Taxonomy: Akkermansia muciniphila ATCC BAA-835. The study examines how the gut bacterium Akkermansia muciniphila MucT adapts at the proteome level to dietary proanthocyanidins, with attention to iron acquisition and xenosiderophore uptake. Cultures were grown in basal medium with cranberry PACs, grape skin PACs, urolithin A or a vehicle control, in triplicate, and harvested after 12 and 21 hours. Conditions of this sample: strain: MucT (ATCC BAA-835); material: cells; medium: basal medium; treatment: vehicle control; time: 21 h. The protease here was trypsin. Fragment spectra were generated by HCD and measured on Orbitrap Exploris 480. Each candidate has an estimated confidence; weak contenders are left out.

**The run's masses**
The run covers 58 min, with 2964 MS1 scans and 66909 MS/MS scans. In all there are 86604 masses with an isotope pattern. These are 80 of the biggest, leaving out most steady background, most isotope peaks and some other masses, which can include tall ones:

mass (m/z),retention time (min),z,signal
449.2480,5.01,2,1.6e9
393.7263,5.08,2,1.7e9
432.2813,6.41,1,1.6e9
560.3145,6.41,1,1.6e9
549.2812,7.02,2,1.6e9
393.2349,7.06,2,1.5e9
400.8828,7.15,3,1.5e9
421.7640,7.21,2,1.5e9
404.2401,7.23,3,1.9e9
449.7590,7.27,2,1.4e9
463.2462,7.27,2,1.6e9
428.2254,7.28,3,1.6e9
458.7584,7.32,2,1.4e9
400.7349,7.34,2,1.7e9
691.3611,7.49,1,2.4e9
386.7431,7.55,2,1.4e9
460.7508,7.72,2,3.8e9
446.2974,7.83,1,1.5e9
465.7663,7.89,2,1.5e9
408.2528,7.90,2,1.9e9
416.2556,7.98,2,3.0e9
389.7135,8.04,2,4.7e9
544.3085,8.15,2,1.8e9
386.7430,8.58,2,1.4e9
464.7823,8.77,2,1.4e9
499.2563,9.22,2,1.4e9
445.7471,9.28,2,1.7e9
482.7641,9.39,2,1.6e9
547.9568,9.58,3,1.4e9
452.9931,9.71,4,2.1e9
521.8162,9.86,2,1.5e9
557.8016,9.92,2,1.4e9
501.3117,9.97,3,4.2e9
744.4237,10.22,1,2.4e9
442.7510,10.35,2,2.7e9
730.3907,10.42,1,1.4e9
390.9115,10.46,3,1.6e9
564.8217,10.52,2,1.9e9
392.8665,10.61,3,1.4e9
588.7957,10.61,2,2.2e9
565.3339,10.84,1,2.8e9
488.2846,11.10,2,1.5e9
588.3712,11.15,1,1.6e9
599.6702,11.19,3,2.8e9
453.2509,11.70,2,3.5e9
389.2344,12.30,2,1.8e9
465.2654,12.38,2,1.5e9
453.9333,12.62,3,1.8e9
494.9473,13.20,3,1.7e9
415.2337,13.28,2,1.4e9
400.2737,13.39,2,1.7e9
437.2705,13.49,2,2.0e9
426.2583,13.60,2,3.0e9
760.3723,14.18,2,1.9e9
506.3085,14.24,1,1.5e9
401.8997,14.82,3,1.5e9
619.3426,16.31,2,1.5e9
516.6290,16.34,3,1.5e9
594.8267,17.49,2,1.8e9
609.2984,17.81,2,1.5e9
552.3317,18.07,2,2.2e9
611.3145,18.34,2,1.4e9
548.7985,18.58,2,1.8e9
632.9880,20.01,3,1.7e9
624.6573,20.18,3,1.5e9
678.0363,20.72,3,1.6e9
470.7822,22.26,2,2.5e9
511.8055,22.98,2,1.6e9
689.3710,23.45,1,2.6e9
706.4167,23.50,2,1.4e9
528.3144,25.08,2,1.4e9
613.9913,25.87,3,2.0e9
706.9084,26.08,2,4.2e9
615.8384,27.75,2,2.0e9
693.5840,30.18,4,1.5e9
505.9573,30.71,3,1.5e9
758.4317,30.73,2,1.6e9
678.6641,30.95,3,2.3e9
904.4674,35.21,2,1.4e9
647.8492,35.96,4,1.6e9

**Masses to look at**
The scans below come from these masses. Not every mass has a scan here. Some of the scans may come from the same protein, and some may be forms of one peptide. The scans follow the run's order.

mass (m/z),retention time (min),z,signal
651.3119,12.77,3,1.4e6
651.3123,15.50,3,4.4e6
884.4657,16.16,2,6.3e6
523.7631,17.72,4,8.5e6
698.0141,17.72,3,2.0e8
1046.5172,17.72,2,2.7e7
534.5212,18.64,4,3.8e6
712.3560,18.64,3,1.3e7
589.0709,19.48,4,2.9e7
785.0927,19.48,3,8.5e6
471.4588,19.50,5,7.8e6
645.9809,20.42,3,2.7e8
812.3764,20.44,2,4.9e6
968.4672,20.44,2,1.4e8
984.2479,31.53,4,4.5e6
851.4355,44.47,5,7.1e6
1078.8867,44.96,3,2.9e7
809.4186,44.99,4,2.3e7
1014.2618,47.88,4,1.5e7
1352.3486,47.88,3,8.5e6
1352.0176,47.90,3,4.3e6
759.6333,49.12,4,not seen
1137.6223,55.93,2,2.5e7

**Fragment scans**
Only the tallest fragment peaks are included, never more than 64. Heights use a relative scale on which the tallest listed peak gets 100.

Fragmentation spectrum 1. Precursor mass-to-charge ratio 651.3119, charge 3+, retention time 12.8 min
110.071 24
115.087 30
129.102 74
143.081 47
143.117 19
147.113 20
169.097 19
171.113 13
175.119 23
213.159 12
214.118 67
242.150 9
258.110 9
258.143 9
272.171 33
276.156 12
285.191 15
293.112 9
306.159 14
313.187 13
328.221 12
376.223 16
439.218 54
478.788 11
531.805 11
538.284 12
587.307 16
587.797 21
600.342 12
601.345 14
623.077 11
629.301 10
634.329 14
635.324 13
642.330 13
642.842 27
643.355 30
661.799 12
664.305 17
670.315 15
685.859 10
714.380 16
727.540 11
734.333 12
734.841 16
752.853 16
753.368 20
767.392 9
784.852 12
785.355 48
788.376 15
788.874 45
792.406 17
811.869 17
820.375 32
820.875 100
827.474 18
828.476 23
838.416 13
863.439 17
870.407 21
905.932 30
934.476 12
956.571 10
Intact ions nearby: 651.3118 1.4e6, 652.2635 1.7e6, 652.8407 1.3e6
Peptide: AAAVATEQEM(+15.99)AAKTQEMR (prob. 0.99)
Protein: Flotillin-like protein FloA (floA, B2UQ16)
Annotation: 115.087 is a2 | 143.081 is b2 | 175.119 is y1 | 214.118 is b3 | 242.150 is int AAV | 285.191 is a4 | 306.159 is y2 | 313.187 is b4 | 664.305 is y5 | 734.333 is y12 2+ | 734.841 is y12 2+ M+1 | 752.853 is y13-CH4SO 2+ | 784.852 is y13 2+ | 788.376 is y14-CH4SO 2+ | 792.406 is y6 | 820.375 is y14 2+ | 863.439 is y7 | 934.476 is y8

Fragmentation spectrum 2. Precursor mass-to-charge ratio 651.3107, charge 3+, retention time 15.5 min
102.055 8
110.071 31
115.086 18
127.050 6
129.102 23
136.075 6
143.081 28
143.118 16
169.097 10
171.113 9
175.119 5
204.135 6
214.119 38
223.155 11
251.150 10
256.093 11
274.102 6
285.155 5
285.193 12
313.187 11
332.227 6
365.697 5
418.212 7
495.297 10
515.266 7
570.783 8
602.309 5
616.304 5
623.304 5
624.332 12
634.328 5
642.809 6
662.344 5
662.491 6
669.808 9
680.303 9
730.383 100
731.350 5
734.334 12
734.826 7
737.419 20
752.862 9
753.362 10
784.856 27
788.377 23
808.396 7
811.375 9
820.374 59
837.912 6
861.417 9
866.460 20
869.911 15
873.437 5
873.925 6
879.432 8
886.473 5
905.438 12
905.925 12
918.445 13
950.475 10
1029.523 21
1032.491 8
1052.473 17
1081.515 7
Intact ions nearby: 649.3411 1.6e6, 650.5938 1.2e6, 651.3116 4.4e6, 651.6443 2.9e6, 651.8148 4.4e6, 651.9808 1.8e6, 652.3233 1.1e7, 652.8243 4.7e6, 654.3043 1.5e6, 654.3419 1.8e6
Same precursor as scan 1, but 3 min later. A modification may sit on another residue here, which would move the fragments between the two sites. Recurring here: scan 1's b2, b3, b4, y1, y12 2+, y13 2+ and y14 2+.
Peptide: AAAVATEQEMAAKTQEM(+15.99)R (prob. 0.99)
Protein: Flotillin-like protein FloA (floA, B2UQ16)
Annotation: 102.055 is immonium E | 115.086 is a2 | 143.081 is b2 | 175.119 is y1 | 214.119 is b3 | 285.193 is a4 | 313.187 is b4 | 616.304 is y5-CH4SO | 669.808 is y11 2+ | 680.303 is y5 | 734.334 is y12 2+ | 752.862 is y13-CH4SO 2+ | 753.362 is y13-CH4SO 2+ M+1 | 784.856 is y13 2+ | 788.377 is y14-CH4SO 2+ | 808.396 is y6 | 811.375 is y14-H2O 2+ | 820.374 is y14 2+ | 837.912 is y15-CH4SO 2+ | 861.417 is y7-H2O | 869.911 is y15 2+ | 879.432 is y7 | 886.473 is y8-CH4SO | 905.438 is y16 2+ | 950.475 is y8 | 1081.515 is y9
Another precursor seems to contribute: GSEYELEYKGK/2 at m/z 651.81, with 204.135 is y2 | 274.102 is b3 | 332.227 is y3 | 624.332 is y5 | 737.419 is y6 | 866.460 is y7 | 1029.523 is y8

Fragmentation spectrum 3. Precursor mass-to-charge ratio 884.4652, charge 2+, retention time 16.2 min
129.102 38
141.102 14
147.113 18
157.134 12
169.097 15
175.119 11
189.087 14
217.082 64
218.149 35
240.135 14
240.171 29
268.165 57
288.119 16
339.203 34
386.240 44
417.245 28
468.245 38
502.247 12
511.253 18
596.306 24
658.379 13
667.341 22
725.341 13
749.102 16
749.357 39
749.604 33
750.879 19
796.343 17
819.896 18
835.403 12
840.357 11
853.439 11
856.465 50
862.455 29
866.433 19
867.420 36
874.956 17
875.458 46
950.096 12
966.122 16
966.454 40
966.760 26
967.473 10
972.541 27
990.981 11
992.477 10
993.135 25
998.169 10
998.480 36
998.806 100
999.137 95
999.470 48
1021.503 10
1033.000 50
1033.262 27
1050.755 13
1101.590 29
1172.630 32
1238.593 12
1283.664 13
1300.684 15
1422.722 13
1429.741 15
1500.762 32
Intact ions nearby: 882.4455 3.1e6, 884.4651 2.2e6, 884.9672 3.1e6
Peptide: (+26.02)-LQAEQAEADKQIAQAK (prob. 0.90)
Protein: Flotillin-like protein FloA (floA, B2UQ16)
Annotation: 129.102 is y1-H2O | 147.113 is y1 | 218.149 is y2 | 240.171 is a2 | 268.165 is b2 | 339.203 is b3 | 417.245 is y4 | 468.245 is b4 | 596.306 is b5 | 667.341 is b6 | 750.879 is y14 2+ | 867.420 is b8 | 875.458 is parent-H2O 2+ | 972.541 is y9 | 1101.590 is y10 | 1172.630 is y11 | 1238.593 is b11 | 1283.664 is y12-NH3 | 1300.684 is y12 | 1422.722 is b13 | 1500.762 is y14

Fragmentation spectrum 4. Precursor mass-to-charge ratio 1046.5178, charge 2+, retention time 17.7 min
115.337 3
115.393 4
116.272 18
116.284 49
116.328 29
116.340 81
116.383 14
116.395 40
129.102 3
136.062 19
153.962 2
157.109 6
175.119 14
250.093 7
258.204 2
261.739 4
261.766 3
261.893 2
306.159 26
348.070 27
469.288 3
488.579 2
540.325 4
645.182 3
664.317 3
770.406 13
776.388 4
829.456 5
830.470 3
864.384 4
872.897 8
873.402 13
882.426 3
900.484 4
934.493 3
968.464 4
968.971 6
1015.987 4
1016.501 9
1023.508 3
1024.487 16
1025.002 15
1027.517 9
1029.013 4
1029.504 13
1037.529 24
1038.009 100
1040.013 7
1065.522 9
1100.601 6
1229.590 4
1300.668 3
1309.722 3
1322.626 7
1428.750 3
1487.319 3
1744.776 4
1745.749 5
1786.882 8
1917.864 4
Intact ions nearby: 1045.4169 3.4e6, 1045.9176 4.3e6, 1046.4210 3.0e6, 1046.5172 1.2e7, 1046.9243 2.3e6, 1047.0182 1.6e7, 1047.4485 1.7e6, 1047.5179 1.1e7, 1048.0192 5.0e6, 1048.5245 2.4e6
Compared with scan 1, the neutral mass is about 140.11 Da heavier. The peaks in common include that scan's y1, y2, y5 and y8.
Peptide: RAAAVATEQEMAAKTQEMR (prob. 0.99)
Protein: Flotillin-like protein FloA (floA, B2UQ16)
Annotation: 157.109 is y1-H2O | 175.119 is y1 | 306.159 is y2 | 469.288 is b5 | 540.325 is b6 | 664.317 is y5 | 770.406 is b8 | 934.493 is y8 | 968.464 is y18 2+ | 968.971 is y18 2+ M+1 | 1027.517 is b10 | 1037.529 is parent-H2O 2+ | 1038.009 is parent-NH3 2+ | 1065.522 is y9 | 1229.590 is b12 | 1322.626 is y11 | 1428.750 is b14 | 1786.882 is b17

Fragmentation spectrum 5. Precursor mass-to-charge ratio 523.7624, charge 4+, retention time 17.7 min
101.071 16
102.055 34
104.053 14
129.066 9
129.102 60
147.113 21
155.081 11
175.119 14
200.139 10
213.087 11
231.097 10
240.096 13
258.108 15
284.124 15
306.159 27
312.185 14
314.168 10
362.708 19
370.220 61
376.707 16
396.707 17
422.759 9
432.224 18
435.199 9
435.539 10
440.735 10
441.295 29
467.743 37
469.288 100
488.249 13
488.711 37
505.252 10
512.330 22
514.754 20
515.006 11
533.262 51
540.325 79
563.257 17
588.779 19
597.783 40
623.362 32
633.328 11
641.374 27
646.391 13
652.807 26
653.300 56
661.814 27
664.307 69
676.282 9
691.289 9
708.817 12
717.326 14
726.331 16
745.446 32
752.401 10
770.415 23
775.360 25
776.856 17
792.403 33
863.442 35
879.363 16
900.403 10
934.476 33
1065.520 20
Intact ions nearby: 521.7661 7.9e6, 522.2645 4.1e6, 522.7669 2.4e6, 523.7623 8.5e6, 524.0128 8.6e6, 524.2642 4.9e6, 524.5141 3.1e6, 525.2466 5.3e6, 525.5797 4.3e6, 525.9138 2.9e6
Same neutral mass as scan 4, at another charge and at about the same time. The peaks in common include that scan's b5, b6, b8, y1, y2, y5, y8 and y9.
Peptide: RAAAVATEQEMAAKTQEMR (prob. 0.99)
Protein: Flotillin-like protein FloA (floA, B2UQ16)
Annotation: 101.071 is immonium Q | 102.055 is immonium E | 104.053 is immonium M | 175.119 is y1 | 200.139 is int AK | 213.087 is int TE-H2O | 231.097 is int TE | 240.096 is int EQ-H2O | 258.108 is int EQ | 306.159 is y2 | 312.185 is b7-H2O 2+ | 370.220 is b4 | 376.707 is b8-H2O 2+ | 396.707 is y6 2+ | 432.224 is y7 2+ | 435.199 is y3 | 440.735 is b9-H2O 2+ | 441.295 is a5 | 467.743 is y8 2+ | 469.288 is b5 | 505.252 is b10-H2O 2+ | 512.330 is a6 | 533.262 is y9 2+ | 540.325 is b6 | 563.257 is y4 | 588.779 is y10-H2O 2+ | 597.783 is y10 2+ | 623.362 is b7-H2O | 641.374 is b7 | 652.807 is y11-H2O 2+ | 653.300 is y11-NH3 2+ | 661.814 is y11 2+ | 664.307 is y5 | 717.326 is y12-H2O 2+ | 726.331 is y12 2+ | 752.401 is b8-H2O | 770.415 is b8 | 776.856 is y13 2+ | 792.403 is y6 | 863.442 is y7 | 934.476 is y8 | 1065.520 is y9

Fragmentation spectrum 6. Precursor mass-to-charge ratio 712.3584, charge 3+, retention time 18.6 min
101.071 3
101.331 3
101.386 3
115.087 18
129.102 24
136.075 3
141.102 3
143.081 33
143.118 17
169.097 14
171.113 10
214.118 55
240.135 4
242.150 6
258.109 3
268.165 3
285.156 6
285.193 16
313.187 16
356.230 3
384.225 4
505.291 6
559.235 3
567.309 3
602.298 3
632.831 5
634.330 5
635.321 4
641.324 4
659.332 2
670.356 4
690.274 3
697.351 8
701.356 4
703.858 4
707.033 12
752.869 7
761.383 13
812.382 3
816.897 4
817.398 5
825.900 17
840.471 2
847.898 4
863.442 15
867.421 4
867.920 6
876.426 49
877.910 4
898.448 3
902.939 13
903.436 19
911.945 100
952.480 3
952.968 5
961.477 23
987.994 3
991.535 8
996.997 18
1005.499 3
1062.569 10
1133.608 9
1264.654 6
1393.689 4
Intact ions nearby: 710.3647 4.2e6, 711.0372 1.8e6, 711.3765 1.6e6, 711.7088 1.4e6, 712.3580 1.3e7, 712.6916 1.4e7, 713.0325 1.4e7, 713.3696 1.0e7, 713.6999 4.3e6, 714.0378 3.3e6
Against scan 1, the neutral mass is about 183.14 Da heavier. The peaks in common include that scan's b2, b3 and b4. Moved by the same mass, divided by the ion's charge: scan 1's y12 2+ to 825.900 (y14 2+ here), y13 2+ to 876.426 (y15 2+ here), y14 2+ to 911.945 (y16 2+ here).
Peptide: AAAVATEQEMAAKTQEMRAK (prob. 0.99)
Protein: Flotillin-like protein FloA (floA, B2UQ16)
Annotation: 101.071 is immonium Q | 115.087 is a2 | 129.102 is y1-H2O | 143.081 is b2 | 143.118 is int AV-CO | 171.113 is int AV | 214.118 is b3 | 242.150 is int AAV | 258.109 is int EQ | 285.193 is a4 | 313.187 is b4 | 356.230 is a5 | 384.225 is b5 | 505.291 is y4 | 567.309 is y10 2+ | 632.831 is y11 2+ | 634.330 is y5 | 641.324 is y17 3+ | 697.351 is y12 2+ | 752.869 is y13-NH3 2+ | 761.383 is y13 2+ | 816.897 is y14-H2O 2+ | 817.398 is y14-H2O 2+ M+1 | 825.900 is y14 2+ | 863.442 is y7 | 867.421 is y15-H2O 2+ | 867.920 is y15-H2O 2+ M+1 | 876.426 is y15 2+ | 902.939 is y16-H2O 2+ | 903.436 is y16-NH3 2+ | 911.945 is y16 2+ | 952.480 is y17-H2O 2+ | 952.968 is y17-NH3 2+ | 961.477 is y17 2+ | 987.994 is y18-H2O 2+ | 991.535 is y8 | 996.997 is y18 2+ | 1062.569 is y9 | 1133.608 is y10 | 1264.654 is y11 | 1393.689 is y12

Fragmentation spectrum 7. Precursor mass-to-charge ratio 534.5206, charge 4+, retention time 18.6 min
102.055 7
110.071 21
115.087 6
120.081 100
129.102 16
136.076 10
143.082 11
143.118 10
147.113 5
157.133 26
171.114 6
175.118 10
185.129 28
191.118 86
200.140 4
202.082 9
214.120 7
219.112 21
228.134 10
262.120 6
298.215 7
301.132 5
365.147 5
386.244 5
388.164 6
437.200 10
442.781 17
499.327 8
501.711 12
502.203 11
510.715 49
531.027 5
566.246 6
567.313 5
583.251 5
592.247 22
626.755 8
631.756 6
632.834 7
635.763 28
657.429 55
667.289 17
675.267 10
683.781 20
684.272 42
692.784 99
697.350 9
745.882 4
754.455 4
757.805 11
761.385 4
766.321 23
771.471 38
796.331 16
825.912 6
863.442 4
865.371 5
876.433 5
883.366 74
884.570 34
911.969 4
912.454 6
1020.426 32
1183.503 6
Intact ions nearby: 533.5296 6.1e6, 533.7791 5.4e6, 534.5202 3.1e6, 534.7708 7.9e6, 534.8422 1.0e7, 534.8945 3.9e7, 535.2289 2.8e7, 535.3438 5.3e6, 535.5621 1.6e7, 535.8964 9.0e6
The same neutral mass as scan 6, at another charge and at about the same time. Recurring here: scan 6's b3, y7, y10 2+, y11 2+, y12 2+, y13 2+, y14 2+ and y15 2+.
Peptide: AAAVATEQEMAAKTQEMRAK (prob. 0.90)
Protein: Flotillin-like protein FloA (floA, B2UQ16)
Annotation: 102.055 is immonium E | 115.087 is a2 | 129.102 is y1-H2O | 143.082 is b2 | 147.113 is y1 | 200.140 is y2-H2O | 214.120 is b3 | 567.313 is y10 2+ | 632.834 is y11 2+ | 697.350 is y12 2+ | 761.385 is y13 2+ | 825.912 is y14 2+ | 863.442 is y7 | 876.433 is y15 2+
Another precursor seems to contribute: AFNSYHSETEMMR/3 at m/z 534.89, with 175.118 is y1 | 219.112 is b2 | 437.200 is y3 | 566.246 is y4 | 583.251 is b5 | 883.366 is y7 | 1020.426 is y8 | 1183.503 is y9

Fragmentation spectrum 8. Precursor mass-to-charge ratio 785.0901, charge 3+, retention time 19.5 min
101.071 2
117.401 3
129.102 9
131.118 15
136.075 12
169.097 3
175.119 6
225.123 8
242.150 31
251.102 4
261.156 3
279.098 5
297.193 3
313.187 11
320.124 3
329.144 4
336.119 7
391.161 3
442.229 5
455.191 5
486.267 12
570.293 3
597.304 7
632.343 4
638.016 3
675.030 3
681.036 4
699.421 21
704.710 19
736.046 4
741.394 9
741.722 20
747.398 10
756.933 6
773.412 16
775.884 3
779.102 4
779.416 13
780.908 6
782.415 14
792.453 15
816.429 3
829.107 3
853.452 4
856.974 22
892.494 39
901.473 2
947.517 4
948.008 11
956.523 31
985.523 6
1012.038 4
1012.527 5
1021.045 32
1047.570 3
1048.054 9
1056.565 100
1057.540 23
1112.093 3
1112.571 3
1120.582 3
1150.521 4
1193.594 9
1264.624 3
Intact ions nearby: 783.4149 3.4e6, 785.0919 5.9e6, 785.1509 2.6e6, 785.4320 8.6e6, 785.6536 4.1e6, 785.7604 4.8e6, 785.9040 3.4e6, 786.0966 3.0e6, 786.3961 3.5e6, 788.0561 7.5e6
Peptide: LQAEQAEADKQIAQAKAEVRR (prob. 0.99)
Protein: Flotillin-like protein FloA (floA, B2UQ16)
Annotation: 101.071 is immonium Q | 175.119 is y1 | 225.123 is b2-NH3 | 242.150 is b2 | 313.187 is b3 | 329.144 is int QAE | 442.229 is b4 | 570.293 is b5 | 681.036 is y18 3+ | 699.421 is y12 2+ | 704.710 is y19 3+ | 747.398 is y20 3+ | 756.933 is y13 2+ | 779.416 is parent-NH3 3+ | 792.453 is y14 2+ | 853.452 is b16-H2O 2+ | 856.974 is y15 2+ | 892.494 is y16 2+ | 947.517 is y17-H2O 2+ | 948.008 is y17-NH3 2+ | 956.523 is y17 2+ | 1012.038 is b19 2+ | 1012.527 is y18-NH3 2+ | 1021.045 is y18 2+ | 1048.054 is y19-NH3 2+ | 1056.565 is y19 2+ | 1120.582 is y20 2+
Another precursor seems to contribute: YDGFAVSYKHPAAVAPAKAPDQAPAQPQNK/4 at m/z 785.15, with 261.156 is y2 | 279.098 is b2 | 336.119 is b3 | 486.267 is y4 | 782.415 is y7 | 1193.594 is y11 | 1264.624 is y12

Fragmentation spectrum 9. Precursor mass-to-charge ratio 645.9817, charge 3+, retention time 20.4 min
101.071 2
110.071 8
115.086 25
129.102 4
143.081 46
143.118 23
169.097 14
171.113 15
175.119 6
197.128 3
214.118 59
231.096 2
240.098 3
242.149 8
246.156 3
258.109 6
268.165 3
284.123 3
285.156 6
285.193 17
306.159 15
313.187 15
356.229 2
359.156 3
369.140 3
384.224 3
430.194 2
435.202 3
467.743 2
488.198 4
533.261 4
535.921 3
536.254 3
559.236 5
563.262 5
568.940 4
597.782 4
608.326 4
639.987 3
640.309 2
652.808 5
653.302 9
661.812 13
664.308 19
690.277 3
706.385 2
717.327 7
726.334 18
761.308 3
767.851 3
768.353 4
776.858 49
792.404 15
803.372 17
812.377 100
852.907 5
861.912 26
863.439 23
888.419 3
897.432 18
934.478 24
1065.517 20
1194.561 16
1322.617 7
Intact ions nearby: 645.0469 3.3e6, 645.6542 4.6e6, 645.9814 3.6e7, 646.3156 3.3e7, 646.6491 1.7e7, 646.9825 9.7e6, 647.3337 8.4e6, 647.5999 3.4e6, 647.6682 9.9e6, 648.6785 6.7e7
Against scan 2, the neutral mass is about 15.99 Da lighter. The peaks in common include that scan's b2, b3, b4 and y1. Moved by the same mass: scan 2's y5 to 664.308, y6 to 792.404, y7 to 863.439, y8 to 934.478, y9 to 1065.517.
Peptide: AAAVATEQEMAAKTQEMR (prob. 0.99)
Protein: Flotillin-like protein FloA (floA, B2UQ16)
Annotation: 101.071 is immonium Q | 115.086 is a2 | 143.081 is b2 | 143.118 is int AV-CO | 171.113 is int AV | 175.119 is y1 | 214.118 is b3 | 231.096 is int TE | 240.098 is int EQ-H2O | 242.149 is int AAV | 258.109 is int EQ | 285.193 is a4 | 306.159 is y2 | 313.187 is b4 | 356.229 is a5 | 359.156 is int TEQ | 384.224 is b5 | 430.194 is int ATEQ | 435.202 is y3 | 467.743 is y8 2+ | 488.198 is int TEQE | 533.261 is y9 2+ | 563.262 is y4 | 597.782 is y10 2+ | 640.309 is parent-NH3 3+ | 652.808 is y11-H2O 2+ | 653.302 is y11-NH3 2+ | 661.812 is y11 2+ | 664.308 is y5 | 717.327 is y12-H2O 2+ | 726.334 is y12 2+ | 767.851 is y13-H2O 2+ | 768.353 is y13-H2O 2+ M+1 | 776.858 is y13 2+ | 792.404 is y6 | 803.372 is y14-H2O 2+ | 812.377 is y14 2+ | 852.907 is y15-H2O 2+ | 861.912 is y15 2+ | 863.439 is y7 | 888.419 is y16-H2O 2+ | 897.432 is y16 2+ | 934.478 is y8 | 1065.517 is y9 | 1194.561 is y10 | 1322.617 is y11

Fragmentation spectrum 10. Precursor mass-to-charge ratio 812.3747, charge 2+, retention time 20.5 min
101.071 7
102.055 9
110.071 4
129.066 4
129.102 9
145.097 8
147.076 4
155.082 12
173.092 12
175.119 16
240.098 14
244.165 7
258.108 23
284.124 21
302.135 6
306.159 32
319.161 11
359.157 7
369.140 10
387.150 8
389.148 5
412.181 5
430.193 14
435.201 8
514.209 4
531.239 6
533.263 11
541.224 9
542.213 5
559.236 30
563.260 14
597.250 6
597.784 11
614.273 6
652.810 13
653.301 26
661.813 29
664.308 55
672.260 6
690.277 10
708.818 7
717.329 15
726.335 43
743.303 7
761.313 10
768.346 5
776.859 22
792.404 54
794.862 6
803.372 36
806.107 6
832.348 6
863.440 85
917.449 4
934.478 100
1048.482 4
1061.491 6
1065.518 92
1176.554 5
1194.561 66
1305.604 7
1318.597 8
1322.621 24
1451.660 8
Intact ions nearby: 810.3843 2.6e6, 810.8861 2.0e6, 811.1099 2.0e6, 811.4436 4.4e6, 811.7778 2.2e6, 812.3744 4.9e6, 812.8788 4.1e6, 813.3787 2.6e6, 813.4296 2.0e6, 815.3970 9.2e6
Relative to scan 9, the neutral mass is about 312.19 Da lighter. The two peak together, so the shorter may have broken off the longer in the ion source. Recurring here: that scan's y9, y9 2+, y10, y10 2+, y11, y11 2+, y12 2+ and y13 2+.
Peptide: ATEQEMAAKTQEMR (prob. 0.99)
Protein: Flotillin-like protein FloA (floA, B2UQ16)
Annotation: 101.071 is immonium Q | 102.055 is immonium E | 145.097 is a2 | 155.082 is b2-H2O | 173.092 is b2 | 175.119 is y1 | 240.098 is int EQ-H2O | 258.108 is int EQ | 284.124 is b3-H2O | 302.135 is b3 | 306.159 is y2 | 359.157 is int TEQ | 369.140 is int EQE-H2O | 387.150 is int EQE | 389.148 is int QEM | 412.181 is b4-H2O | 430.193 is b4 | 435.201 is y3 | 531.239 is a5 | 533.263 is y9 2+ | 541.224 is b5-H2O | 542.213 is b5-NH3 | 559.236 is b5 | 563.260 is y4 | 597.784 is y10 2+ | 652.810 is y11-H2O 2+ | 653.301 is y11-NH3 2+ | 661.813 is y11 2+ | 664.308 is y5 | 672.260 is b6-H2O | 690.277 is b6 | 717.329 is y12-H2O 2+ | 726.335 is y12 2+ | 743.303 is b7-H2O | 761.313 is b7 | 768.346 is y13-NH3 2+ | 776.859 is y13 2+ | 792.404 is y6 | 803.372 is parent-H2O 2+ | 832.348 is b8 | 863.440 is y7 | 917.449 is y8-NH3 | 934.478 is y8 | 1048.482 is y9-NH3 | 1061.491 is b10 | 1065.518 is y9 | 1176.554 is y10-H2O | 1194.561 is y10 | 1305.604 is y11-NH3 | 1318.597 is b12 | 1322.621 is y11 | 1451.660 is y12

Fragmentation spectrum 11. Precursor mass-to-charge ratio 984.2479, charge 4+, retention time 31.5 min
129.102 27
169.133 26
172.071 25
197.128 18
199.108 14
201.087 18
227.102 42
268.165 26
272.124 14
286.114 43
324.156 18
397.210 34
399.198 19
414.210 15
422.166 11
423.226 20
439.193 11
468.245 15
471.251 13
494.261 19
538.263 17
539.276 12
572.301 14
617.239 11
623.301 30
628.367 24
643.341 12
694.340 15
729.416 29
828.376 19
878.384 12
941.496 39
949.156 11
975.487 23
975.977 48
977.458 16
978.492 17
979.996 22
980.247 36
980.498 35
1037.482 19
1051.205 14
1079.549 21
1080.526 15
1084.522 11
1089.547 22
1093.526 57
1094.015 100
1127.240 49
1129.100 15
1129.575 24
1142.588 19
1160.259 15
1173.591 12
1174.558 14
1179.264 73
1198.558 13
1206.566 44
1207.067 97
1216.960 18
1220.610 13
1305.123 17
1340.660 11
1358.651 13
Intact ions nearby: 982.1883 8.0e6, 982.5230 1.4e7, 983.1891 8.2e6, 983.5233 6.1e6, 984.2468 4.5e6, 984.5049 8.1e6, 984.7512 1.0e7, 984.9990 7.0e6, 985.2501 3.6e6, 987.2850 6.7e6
Peptide: NGNLGVLDYARYQNVVADTKMRDSIAQPDTPPSSIK (prob. 0.90)
Protein: Flotillin-like protein FloA (floA, B2UQ16)
Annotation: 129.102 is y1-H2O | 172.071 is b2 | 272.124 is int PSS | 286.114 is b3 | 399.198 is b4 | 414.210 is y8-NH3 2+ | 439.193 is b5-NH3 | 471.251 is y9 2+ | 538.263 is b6-NH3 | 628.367 is y6 | 729.416 is y7 | 941.496 is y9 | 979.996 is parent-NH3 4+ | 980.247 is parent-NH3 4+ M+1 | 980.498 is parent-NH3 4+ M+2 | 1051.205 is y28 3+ | 1079.549 is y20 2+ | 1089.547 is y29 3+ | 1127.240 is y30 3+ | 1160.259 is y31 3+ | 1173.591 is b11 | 1179.264 is y32 3+ | 1216.960 is y33 3+

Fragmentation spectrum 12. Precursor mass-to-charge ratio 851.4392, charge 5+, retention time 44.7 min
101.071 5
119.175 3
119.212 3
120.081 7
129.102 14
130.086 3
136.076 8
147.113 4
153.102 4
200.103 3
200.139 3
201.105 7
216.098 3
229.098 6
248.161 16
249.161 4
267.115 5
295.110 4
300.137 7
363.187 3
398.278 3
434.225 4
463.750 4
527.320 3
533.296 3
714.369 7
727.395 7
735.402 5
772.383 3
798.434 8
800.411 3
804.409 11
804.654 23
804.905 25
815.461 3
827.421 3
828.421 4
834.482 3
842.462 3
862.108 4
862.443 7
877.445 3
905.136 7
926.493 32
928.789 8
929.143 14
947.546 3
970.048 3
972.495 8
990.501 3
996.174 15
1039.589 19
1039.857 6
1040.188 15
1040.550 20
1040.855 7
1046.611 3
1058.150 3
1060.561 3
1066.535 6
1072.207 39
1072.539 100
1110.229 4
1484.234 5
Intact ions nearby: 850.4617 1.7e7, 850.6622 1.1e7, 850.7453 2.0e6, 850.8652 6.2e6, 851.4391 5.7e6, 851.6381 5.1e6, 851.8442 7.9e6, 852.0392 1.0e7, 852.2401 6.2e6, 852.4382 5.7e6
Peptide: AKVVEAEAQIPMAMAEAFRNGNLGVLDYARYQNVVADTK (prob. 0.99)
Protein: Flotillin-like protein FloA (floA, B2UQ16)
Annotation: 101.071 is immonium Q | 120.081 is immonium F | 129.102 is y1-H2O | 130.086 is y1-NH3 | 136.076 is immonium Y | 147.113 is y1 | 200.139 is b2 | 248.161 is y2 | 300.137 is int PMA | 363.187 is y3 | 398.278 is b4 | 434.225 is y4 | 463.750 is b9 2+ | 527.320 is b5 | 533.296 is y5 | 714.369 is y12 2+ | 727.395 is b7 | 798.434 is b8 | 828.421 is y14 2+ | 862.108 is y23 3+ | 862.443 is y23 3+ M+1 | 905.136 is y24 3+ | 926.493 is b9 | 928.789 is y25 3+ | 972.495 is y26 3+ | 996.174 is y27 3+ | 1039.589 is b10 | 1039.857 is y28 3+ | 1040.188 is y28 3+ M+1 | 1072.207 is y29 3+ | 1072.539 is y29 3+ M+1

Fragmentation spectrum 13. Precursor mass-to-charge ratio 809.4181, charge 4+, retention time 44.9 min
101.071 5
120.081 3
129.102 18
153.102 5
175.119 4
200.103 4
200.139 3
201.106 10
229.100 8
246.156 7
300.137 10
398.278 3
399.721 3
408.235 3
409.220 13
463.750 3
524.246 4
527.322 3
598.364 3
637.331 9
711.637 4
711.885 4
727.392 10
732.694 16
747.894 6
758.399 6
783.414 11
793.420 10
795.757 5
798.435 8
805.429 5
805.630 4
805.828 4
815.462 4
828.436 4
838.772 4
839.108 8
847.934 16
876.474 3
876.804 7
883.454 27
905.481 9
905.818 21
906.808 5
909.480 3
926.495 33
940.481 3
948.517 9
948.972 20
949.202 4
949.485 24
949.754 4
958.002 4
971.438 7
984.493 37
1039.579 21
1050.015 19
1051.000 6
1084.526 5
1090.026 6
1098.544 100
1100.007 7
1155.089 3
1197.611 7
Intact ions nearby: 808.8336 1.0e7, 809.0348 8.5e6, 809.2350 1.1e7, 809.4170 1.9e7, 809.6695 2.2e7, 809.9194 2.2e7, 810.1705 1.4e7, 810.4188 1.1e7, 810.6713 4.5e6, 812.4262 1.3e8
Compared with scan 12, this peptide measures about 1018.52 Da lighter. The peaks in common include that scan's b2, b4, b5, b7, b8, b9, b9 2+ and b10. Shifted by that mass, divided by the ion's charge: scan 12's y29 3+ to 732.694 (y20 3+ here).
Peptide: AKVVEAEAQIPMAMAEAFRNGNLGVLDYAR (prob. 0.99)
Protein: Flotillin-like protein FloA (floA, B2UQ16)
Annotation: 101.071 is immonium Q | 120.081 is immonium F | 175.119 is y1 | 200.103 is int AQ | 200.139 is b2 | 201.106 is int PM-CO | 229.100 is int PM | 246.156 is y2 | 300.137 is int PMA | 398.278 is b4 | 399.721 is b8 2+ | 409.220 is y3 | 463.750 is b9 2+ | 524.246 is y4 | 527.322 is b5 | 637.331 is y5 | 727.392 is b7 | 732.694 is y20 3+ | 747.894 is y13 2+ | 783.414 is y14 2+ | 793.420 is y7 | 798.435 is b8 | 847.934 is y15 2+ | 883.454 is y16 2+ | 926.495 is b9 | 948.972 is y17 2+ | 984.493 is y18 2+ | 1039.579 is b10 | 1050.015 is y19 2+ | 1090.026 is y20-NH3 2+ | 1098.544 is y20 2+ | 1155.089 is y21 2+

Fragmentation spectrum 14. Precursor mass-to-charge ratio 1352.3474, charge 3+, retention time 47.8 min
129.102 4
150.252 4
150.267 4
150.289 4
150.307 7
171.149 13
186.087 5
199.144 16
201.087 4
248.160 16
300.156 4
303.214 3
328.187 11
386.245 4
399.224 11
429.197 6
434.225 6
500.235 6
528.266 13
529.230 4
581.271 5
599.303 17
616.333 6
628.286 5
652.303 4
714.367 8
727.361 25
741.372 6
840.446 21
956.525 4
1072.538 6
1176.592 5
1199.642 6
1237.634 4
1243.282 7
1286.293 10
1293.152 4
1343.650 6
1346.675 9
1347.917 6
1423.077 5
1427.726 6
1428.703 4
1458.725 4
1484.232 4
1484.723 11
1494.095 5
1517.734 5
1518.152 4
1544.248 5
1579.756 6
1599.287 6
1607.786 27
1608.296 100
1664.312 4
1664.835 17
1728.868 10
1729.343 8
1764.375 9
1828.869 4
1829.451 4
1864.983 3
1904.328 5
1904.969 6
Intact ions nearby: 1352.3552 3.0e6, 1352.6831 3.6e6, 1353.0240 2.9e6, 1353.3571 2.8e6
Relative to scan 12, the neutral mass is about 198.14 Da lighter. Shared peaks include that scan's y2, y4 and y12 2+.
Peptide: VVEAEAQIPMAMAEAFRN(+0.98)GNLGVLDYARYQNVVADTK (prob. 0.65) or VVEAEAQIPMAMAEAFRNGN(+0.98)LGVLDYARYQNVVADTK (prob. 0.10)
Protein: Flotillin-like protein FloA (floA, B2UQ16), if the peptide is right
Annotation (top candidate): 129.102 is y1-H2O | 171.149 is a2 | 199.144 is b2 | 201.087 is int EA | 248.160 is y2 | 300.156 is int VEA | 328.187 is b3 | 399.224 is b4 | 429.197 is int VEAE | 434.225 is y4 | 528.266 is b5 | 599.303 is b6 | 714.367 is y12 2+ | 727.361 is b7 | 840.446 is b8 | 1176.592 is y10-NH3 | 1243.282 is y34 3+ | 1286.293 is y35 3+ | 1293.152 is y23 2+ | 1427.726 is y12 | 1458.725 is y26 2+ | 1599.287 is y29-H2O 2+ | 1608.296 is y29 2+ | 1664.835 is y30 2+ | 1728.868 is y31 2+ | 1764.375 is y32 2+

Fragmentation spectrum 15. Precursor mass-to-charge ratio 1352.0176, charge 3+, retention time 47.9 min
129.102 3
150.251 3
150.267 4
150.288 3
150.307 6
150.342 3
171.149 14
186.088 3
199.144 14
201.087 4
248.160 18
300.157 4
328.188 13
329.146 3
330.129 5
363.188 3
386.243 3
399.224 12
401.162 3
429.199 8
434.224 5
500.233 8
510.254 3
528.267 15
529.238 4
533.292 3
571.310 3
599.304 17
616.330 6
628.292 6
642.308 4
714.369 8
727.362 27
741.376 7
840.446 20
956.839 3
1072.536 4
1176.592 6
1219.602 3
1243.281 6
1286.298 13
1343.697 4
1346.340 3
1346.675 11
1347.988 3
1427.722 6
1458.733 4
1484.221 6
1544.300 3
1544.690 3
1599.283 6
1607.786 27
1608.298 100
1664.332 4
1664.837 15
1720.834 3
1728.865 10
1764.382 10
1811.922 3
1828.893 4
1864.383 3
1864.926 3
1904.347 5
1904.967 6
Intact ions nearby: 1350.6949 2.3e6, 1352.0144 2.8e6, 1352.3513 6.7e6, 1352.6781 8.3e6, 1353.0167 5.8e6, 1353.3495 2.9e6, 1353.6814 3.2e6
Against scan 12, the neutral mass is about 199.13 Da lighter. Shared peaks include that scan's y2, y3, y4, y5 and y12 2+. Shifted by that mass: that scan's b4 to 199.144 (b2 here), b5 to 328.188 (b3 here), b7 to 528.267 (b5 here), b8 to 599.304 (b6 here), b9 to 727.362 (b7 here).
Peptide: VVEAEAQIPMAMAEAFRNGNLGVLDYARYQNVVADTK (prob. 0.90)
Protein: Flotillin-like protein FloA (floA, B2UQ16)
Annotation: 129.102 is y1-H2O | 171.149 is a2 | 199.144 is b2 | 201.087 is int EA | 248.160 is y2 | 300.157 is int VEA | 328.188 is b3 | 329.146 is int EAQ | 330.129 is int EAE | 363.188 is y3 | 399.224 is b4 | 429.199 is int VEAE | 434.224 is y4 | 510.254 is b5-H2O | 528.267 is b5 | 533.292 is y5 | 571.310 is a6 | 599.304 is b6 | 714.369 is y12 2+ | 727.362 is b7 | 840.446 is b8 | 1176.592 is y10-NH3 | 1346.340 is parent-NH3 3+ | 1346.675 is parent-NH3 3+ M+1 | 1427.722 is y12 | 1599.283 is y29-NH3 2+ | 1607.786 is y29 2+ | 1664.332 is y30 2+ | 1664.837 is y30 2+ M+1 | 1811.922 is y16

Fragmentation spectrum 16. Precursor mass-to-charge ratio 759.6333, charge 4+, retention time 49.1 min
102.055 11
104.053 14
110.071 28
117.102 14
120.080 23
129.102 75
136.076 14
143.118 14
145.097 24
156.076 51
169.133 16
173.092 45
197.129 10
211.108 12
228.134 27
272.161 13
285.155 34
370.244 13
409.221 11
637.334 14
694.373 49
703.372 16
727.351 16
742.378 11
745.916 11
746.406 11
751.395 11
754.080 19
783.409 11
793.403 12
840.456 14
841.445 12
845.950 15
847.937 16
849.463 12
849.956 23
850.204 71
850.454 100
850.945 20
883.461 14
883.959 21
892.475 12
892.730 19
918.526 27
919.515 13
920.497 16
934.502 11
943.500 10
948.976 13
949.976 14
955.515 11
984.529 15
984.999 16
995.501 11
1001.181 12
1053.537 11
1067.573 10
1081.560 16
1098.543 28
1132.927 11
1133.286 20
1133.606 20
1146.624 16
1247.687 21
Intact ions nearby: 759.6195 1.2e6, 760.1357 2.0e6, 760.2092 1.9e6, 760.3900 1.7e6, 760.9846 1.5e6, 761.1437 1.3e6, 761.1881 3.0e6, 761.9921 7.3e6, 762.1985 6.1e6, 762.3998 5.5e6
Against scan 13, this peptide measures about 199.14 Da lighter. The peaks in common include that scan's y3, y5, y14 2+, y15 2+, y16 2+, y17 2+ and y20 2+. Shifted by that mass: scan 13's b10 to 840.456 (b8 here).
Peptide: VVEAEAQIPMAMAEAFRNGNLGVLDYAR (prob. 0.90)
Protein: Flotillin-like protein FloA (floA, B2UQ16)
Annotation: 102.055 is immonium E | 104.053 is immonium M | 120.080 is immonium F | 136.076 is immonium Y | 409.221 is y3 | 637.334 is y5 | 783.409 is y14 2+ | 840.456 is b8 | 847.937 is y15 2+ | 883.461 is y16 2+ | 883.959 is y16 2+ M+1 | 948.976 is y17 2+ | 1098.543 is y20 2+

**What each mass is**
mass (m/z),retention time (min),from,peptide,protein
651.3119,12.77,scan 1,AAAVATEQEM(+15.99)AAKTQEMR,floA
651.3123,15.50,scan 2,AAAVATEQEMAAKTQEM(+15.99)R,floA
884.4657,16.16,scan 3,(+26.02)-LQAEQAEADKQIAQAK,floA
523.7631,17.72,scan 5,RAAAVATEQEMAAKTQEMR,floA
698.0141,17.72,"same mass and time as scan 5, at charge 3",RAAAVATEQEMAAKTQEMR,floA
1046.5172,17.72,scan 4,RAAAVATEQEMAAKTQEMR,floA
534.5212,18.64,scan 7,AAAVATEQEMAAKTQEMRAK,floA
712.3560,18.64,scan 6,AAAVATEQEMAAKTQEMRAK,floA
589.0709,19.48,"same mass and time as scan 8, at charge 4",LQAEQAEADKQIAQAKAEVRR,floA
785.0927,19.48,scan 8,LQAEQAEADKQIAQAKAEVRR,floA
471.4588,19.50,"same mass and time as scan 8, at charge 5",LQAEQAEADKQIAQAKAEVRR,floA
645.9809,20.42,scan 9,AAAVATEQEMAAKTQEMR,floA
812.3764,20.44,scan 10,ATEQEMAAKTQEMR,floA
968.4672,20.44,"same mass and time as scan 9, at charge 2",AAAVATEQEMAAKTQEMR,floA
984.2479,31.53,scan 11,NGNLGVLDYARYQNVVADTKMRDSIAQPDTPPSSIK,floA
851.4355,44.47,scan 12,AKVVEAEAQIPMAMAEAFRNGNLGVLDYARYQNVVADTK,floA
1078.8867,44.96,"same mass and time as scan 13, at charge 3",AKVVEAEAQIPMAMAEAFRNGNLGVLDYAR,floA
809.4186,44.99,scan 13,AKVVEAEAQIPMAMAEAFRNGNLGVLDYAR,floA
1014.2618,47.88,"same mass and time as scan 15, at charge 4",VVEAEAQIPMAMAEAFRNGNLGVLDYARYQNVVADTK,floA
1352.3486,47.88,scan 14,VVEAEAQIPMAMAEAFRN(+0.98)GNLGVLDYARYQNVVADTK (uncertain),"floA, if the peptide is right"
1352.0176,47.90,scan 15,VVEAEAQIPMAMAEAFRNGNLGVLDYARYQNVVADTK,floA
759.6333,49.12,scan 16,VVEAEAQIPMAMAEAFRNGNLGVLDYAR,floA
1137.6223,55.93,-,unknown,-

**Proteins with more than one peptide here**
- Scans 1, 2, 3, 4, 5, 6, 7, 8, 9, 10, 11, 12, 13, 15 and 16: 11 peptides of Flotillin-like protein FloA (floA, B2UQ16). These scans cover residues 256-349 of its 349 residues. Scan 14 may belong here too.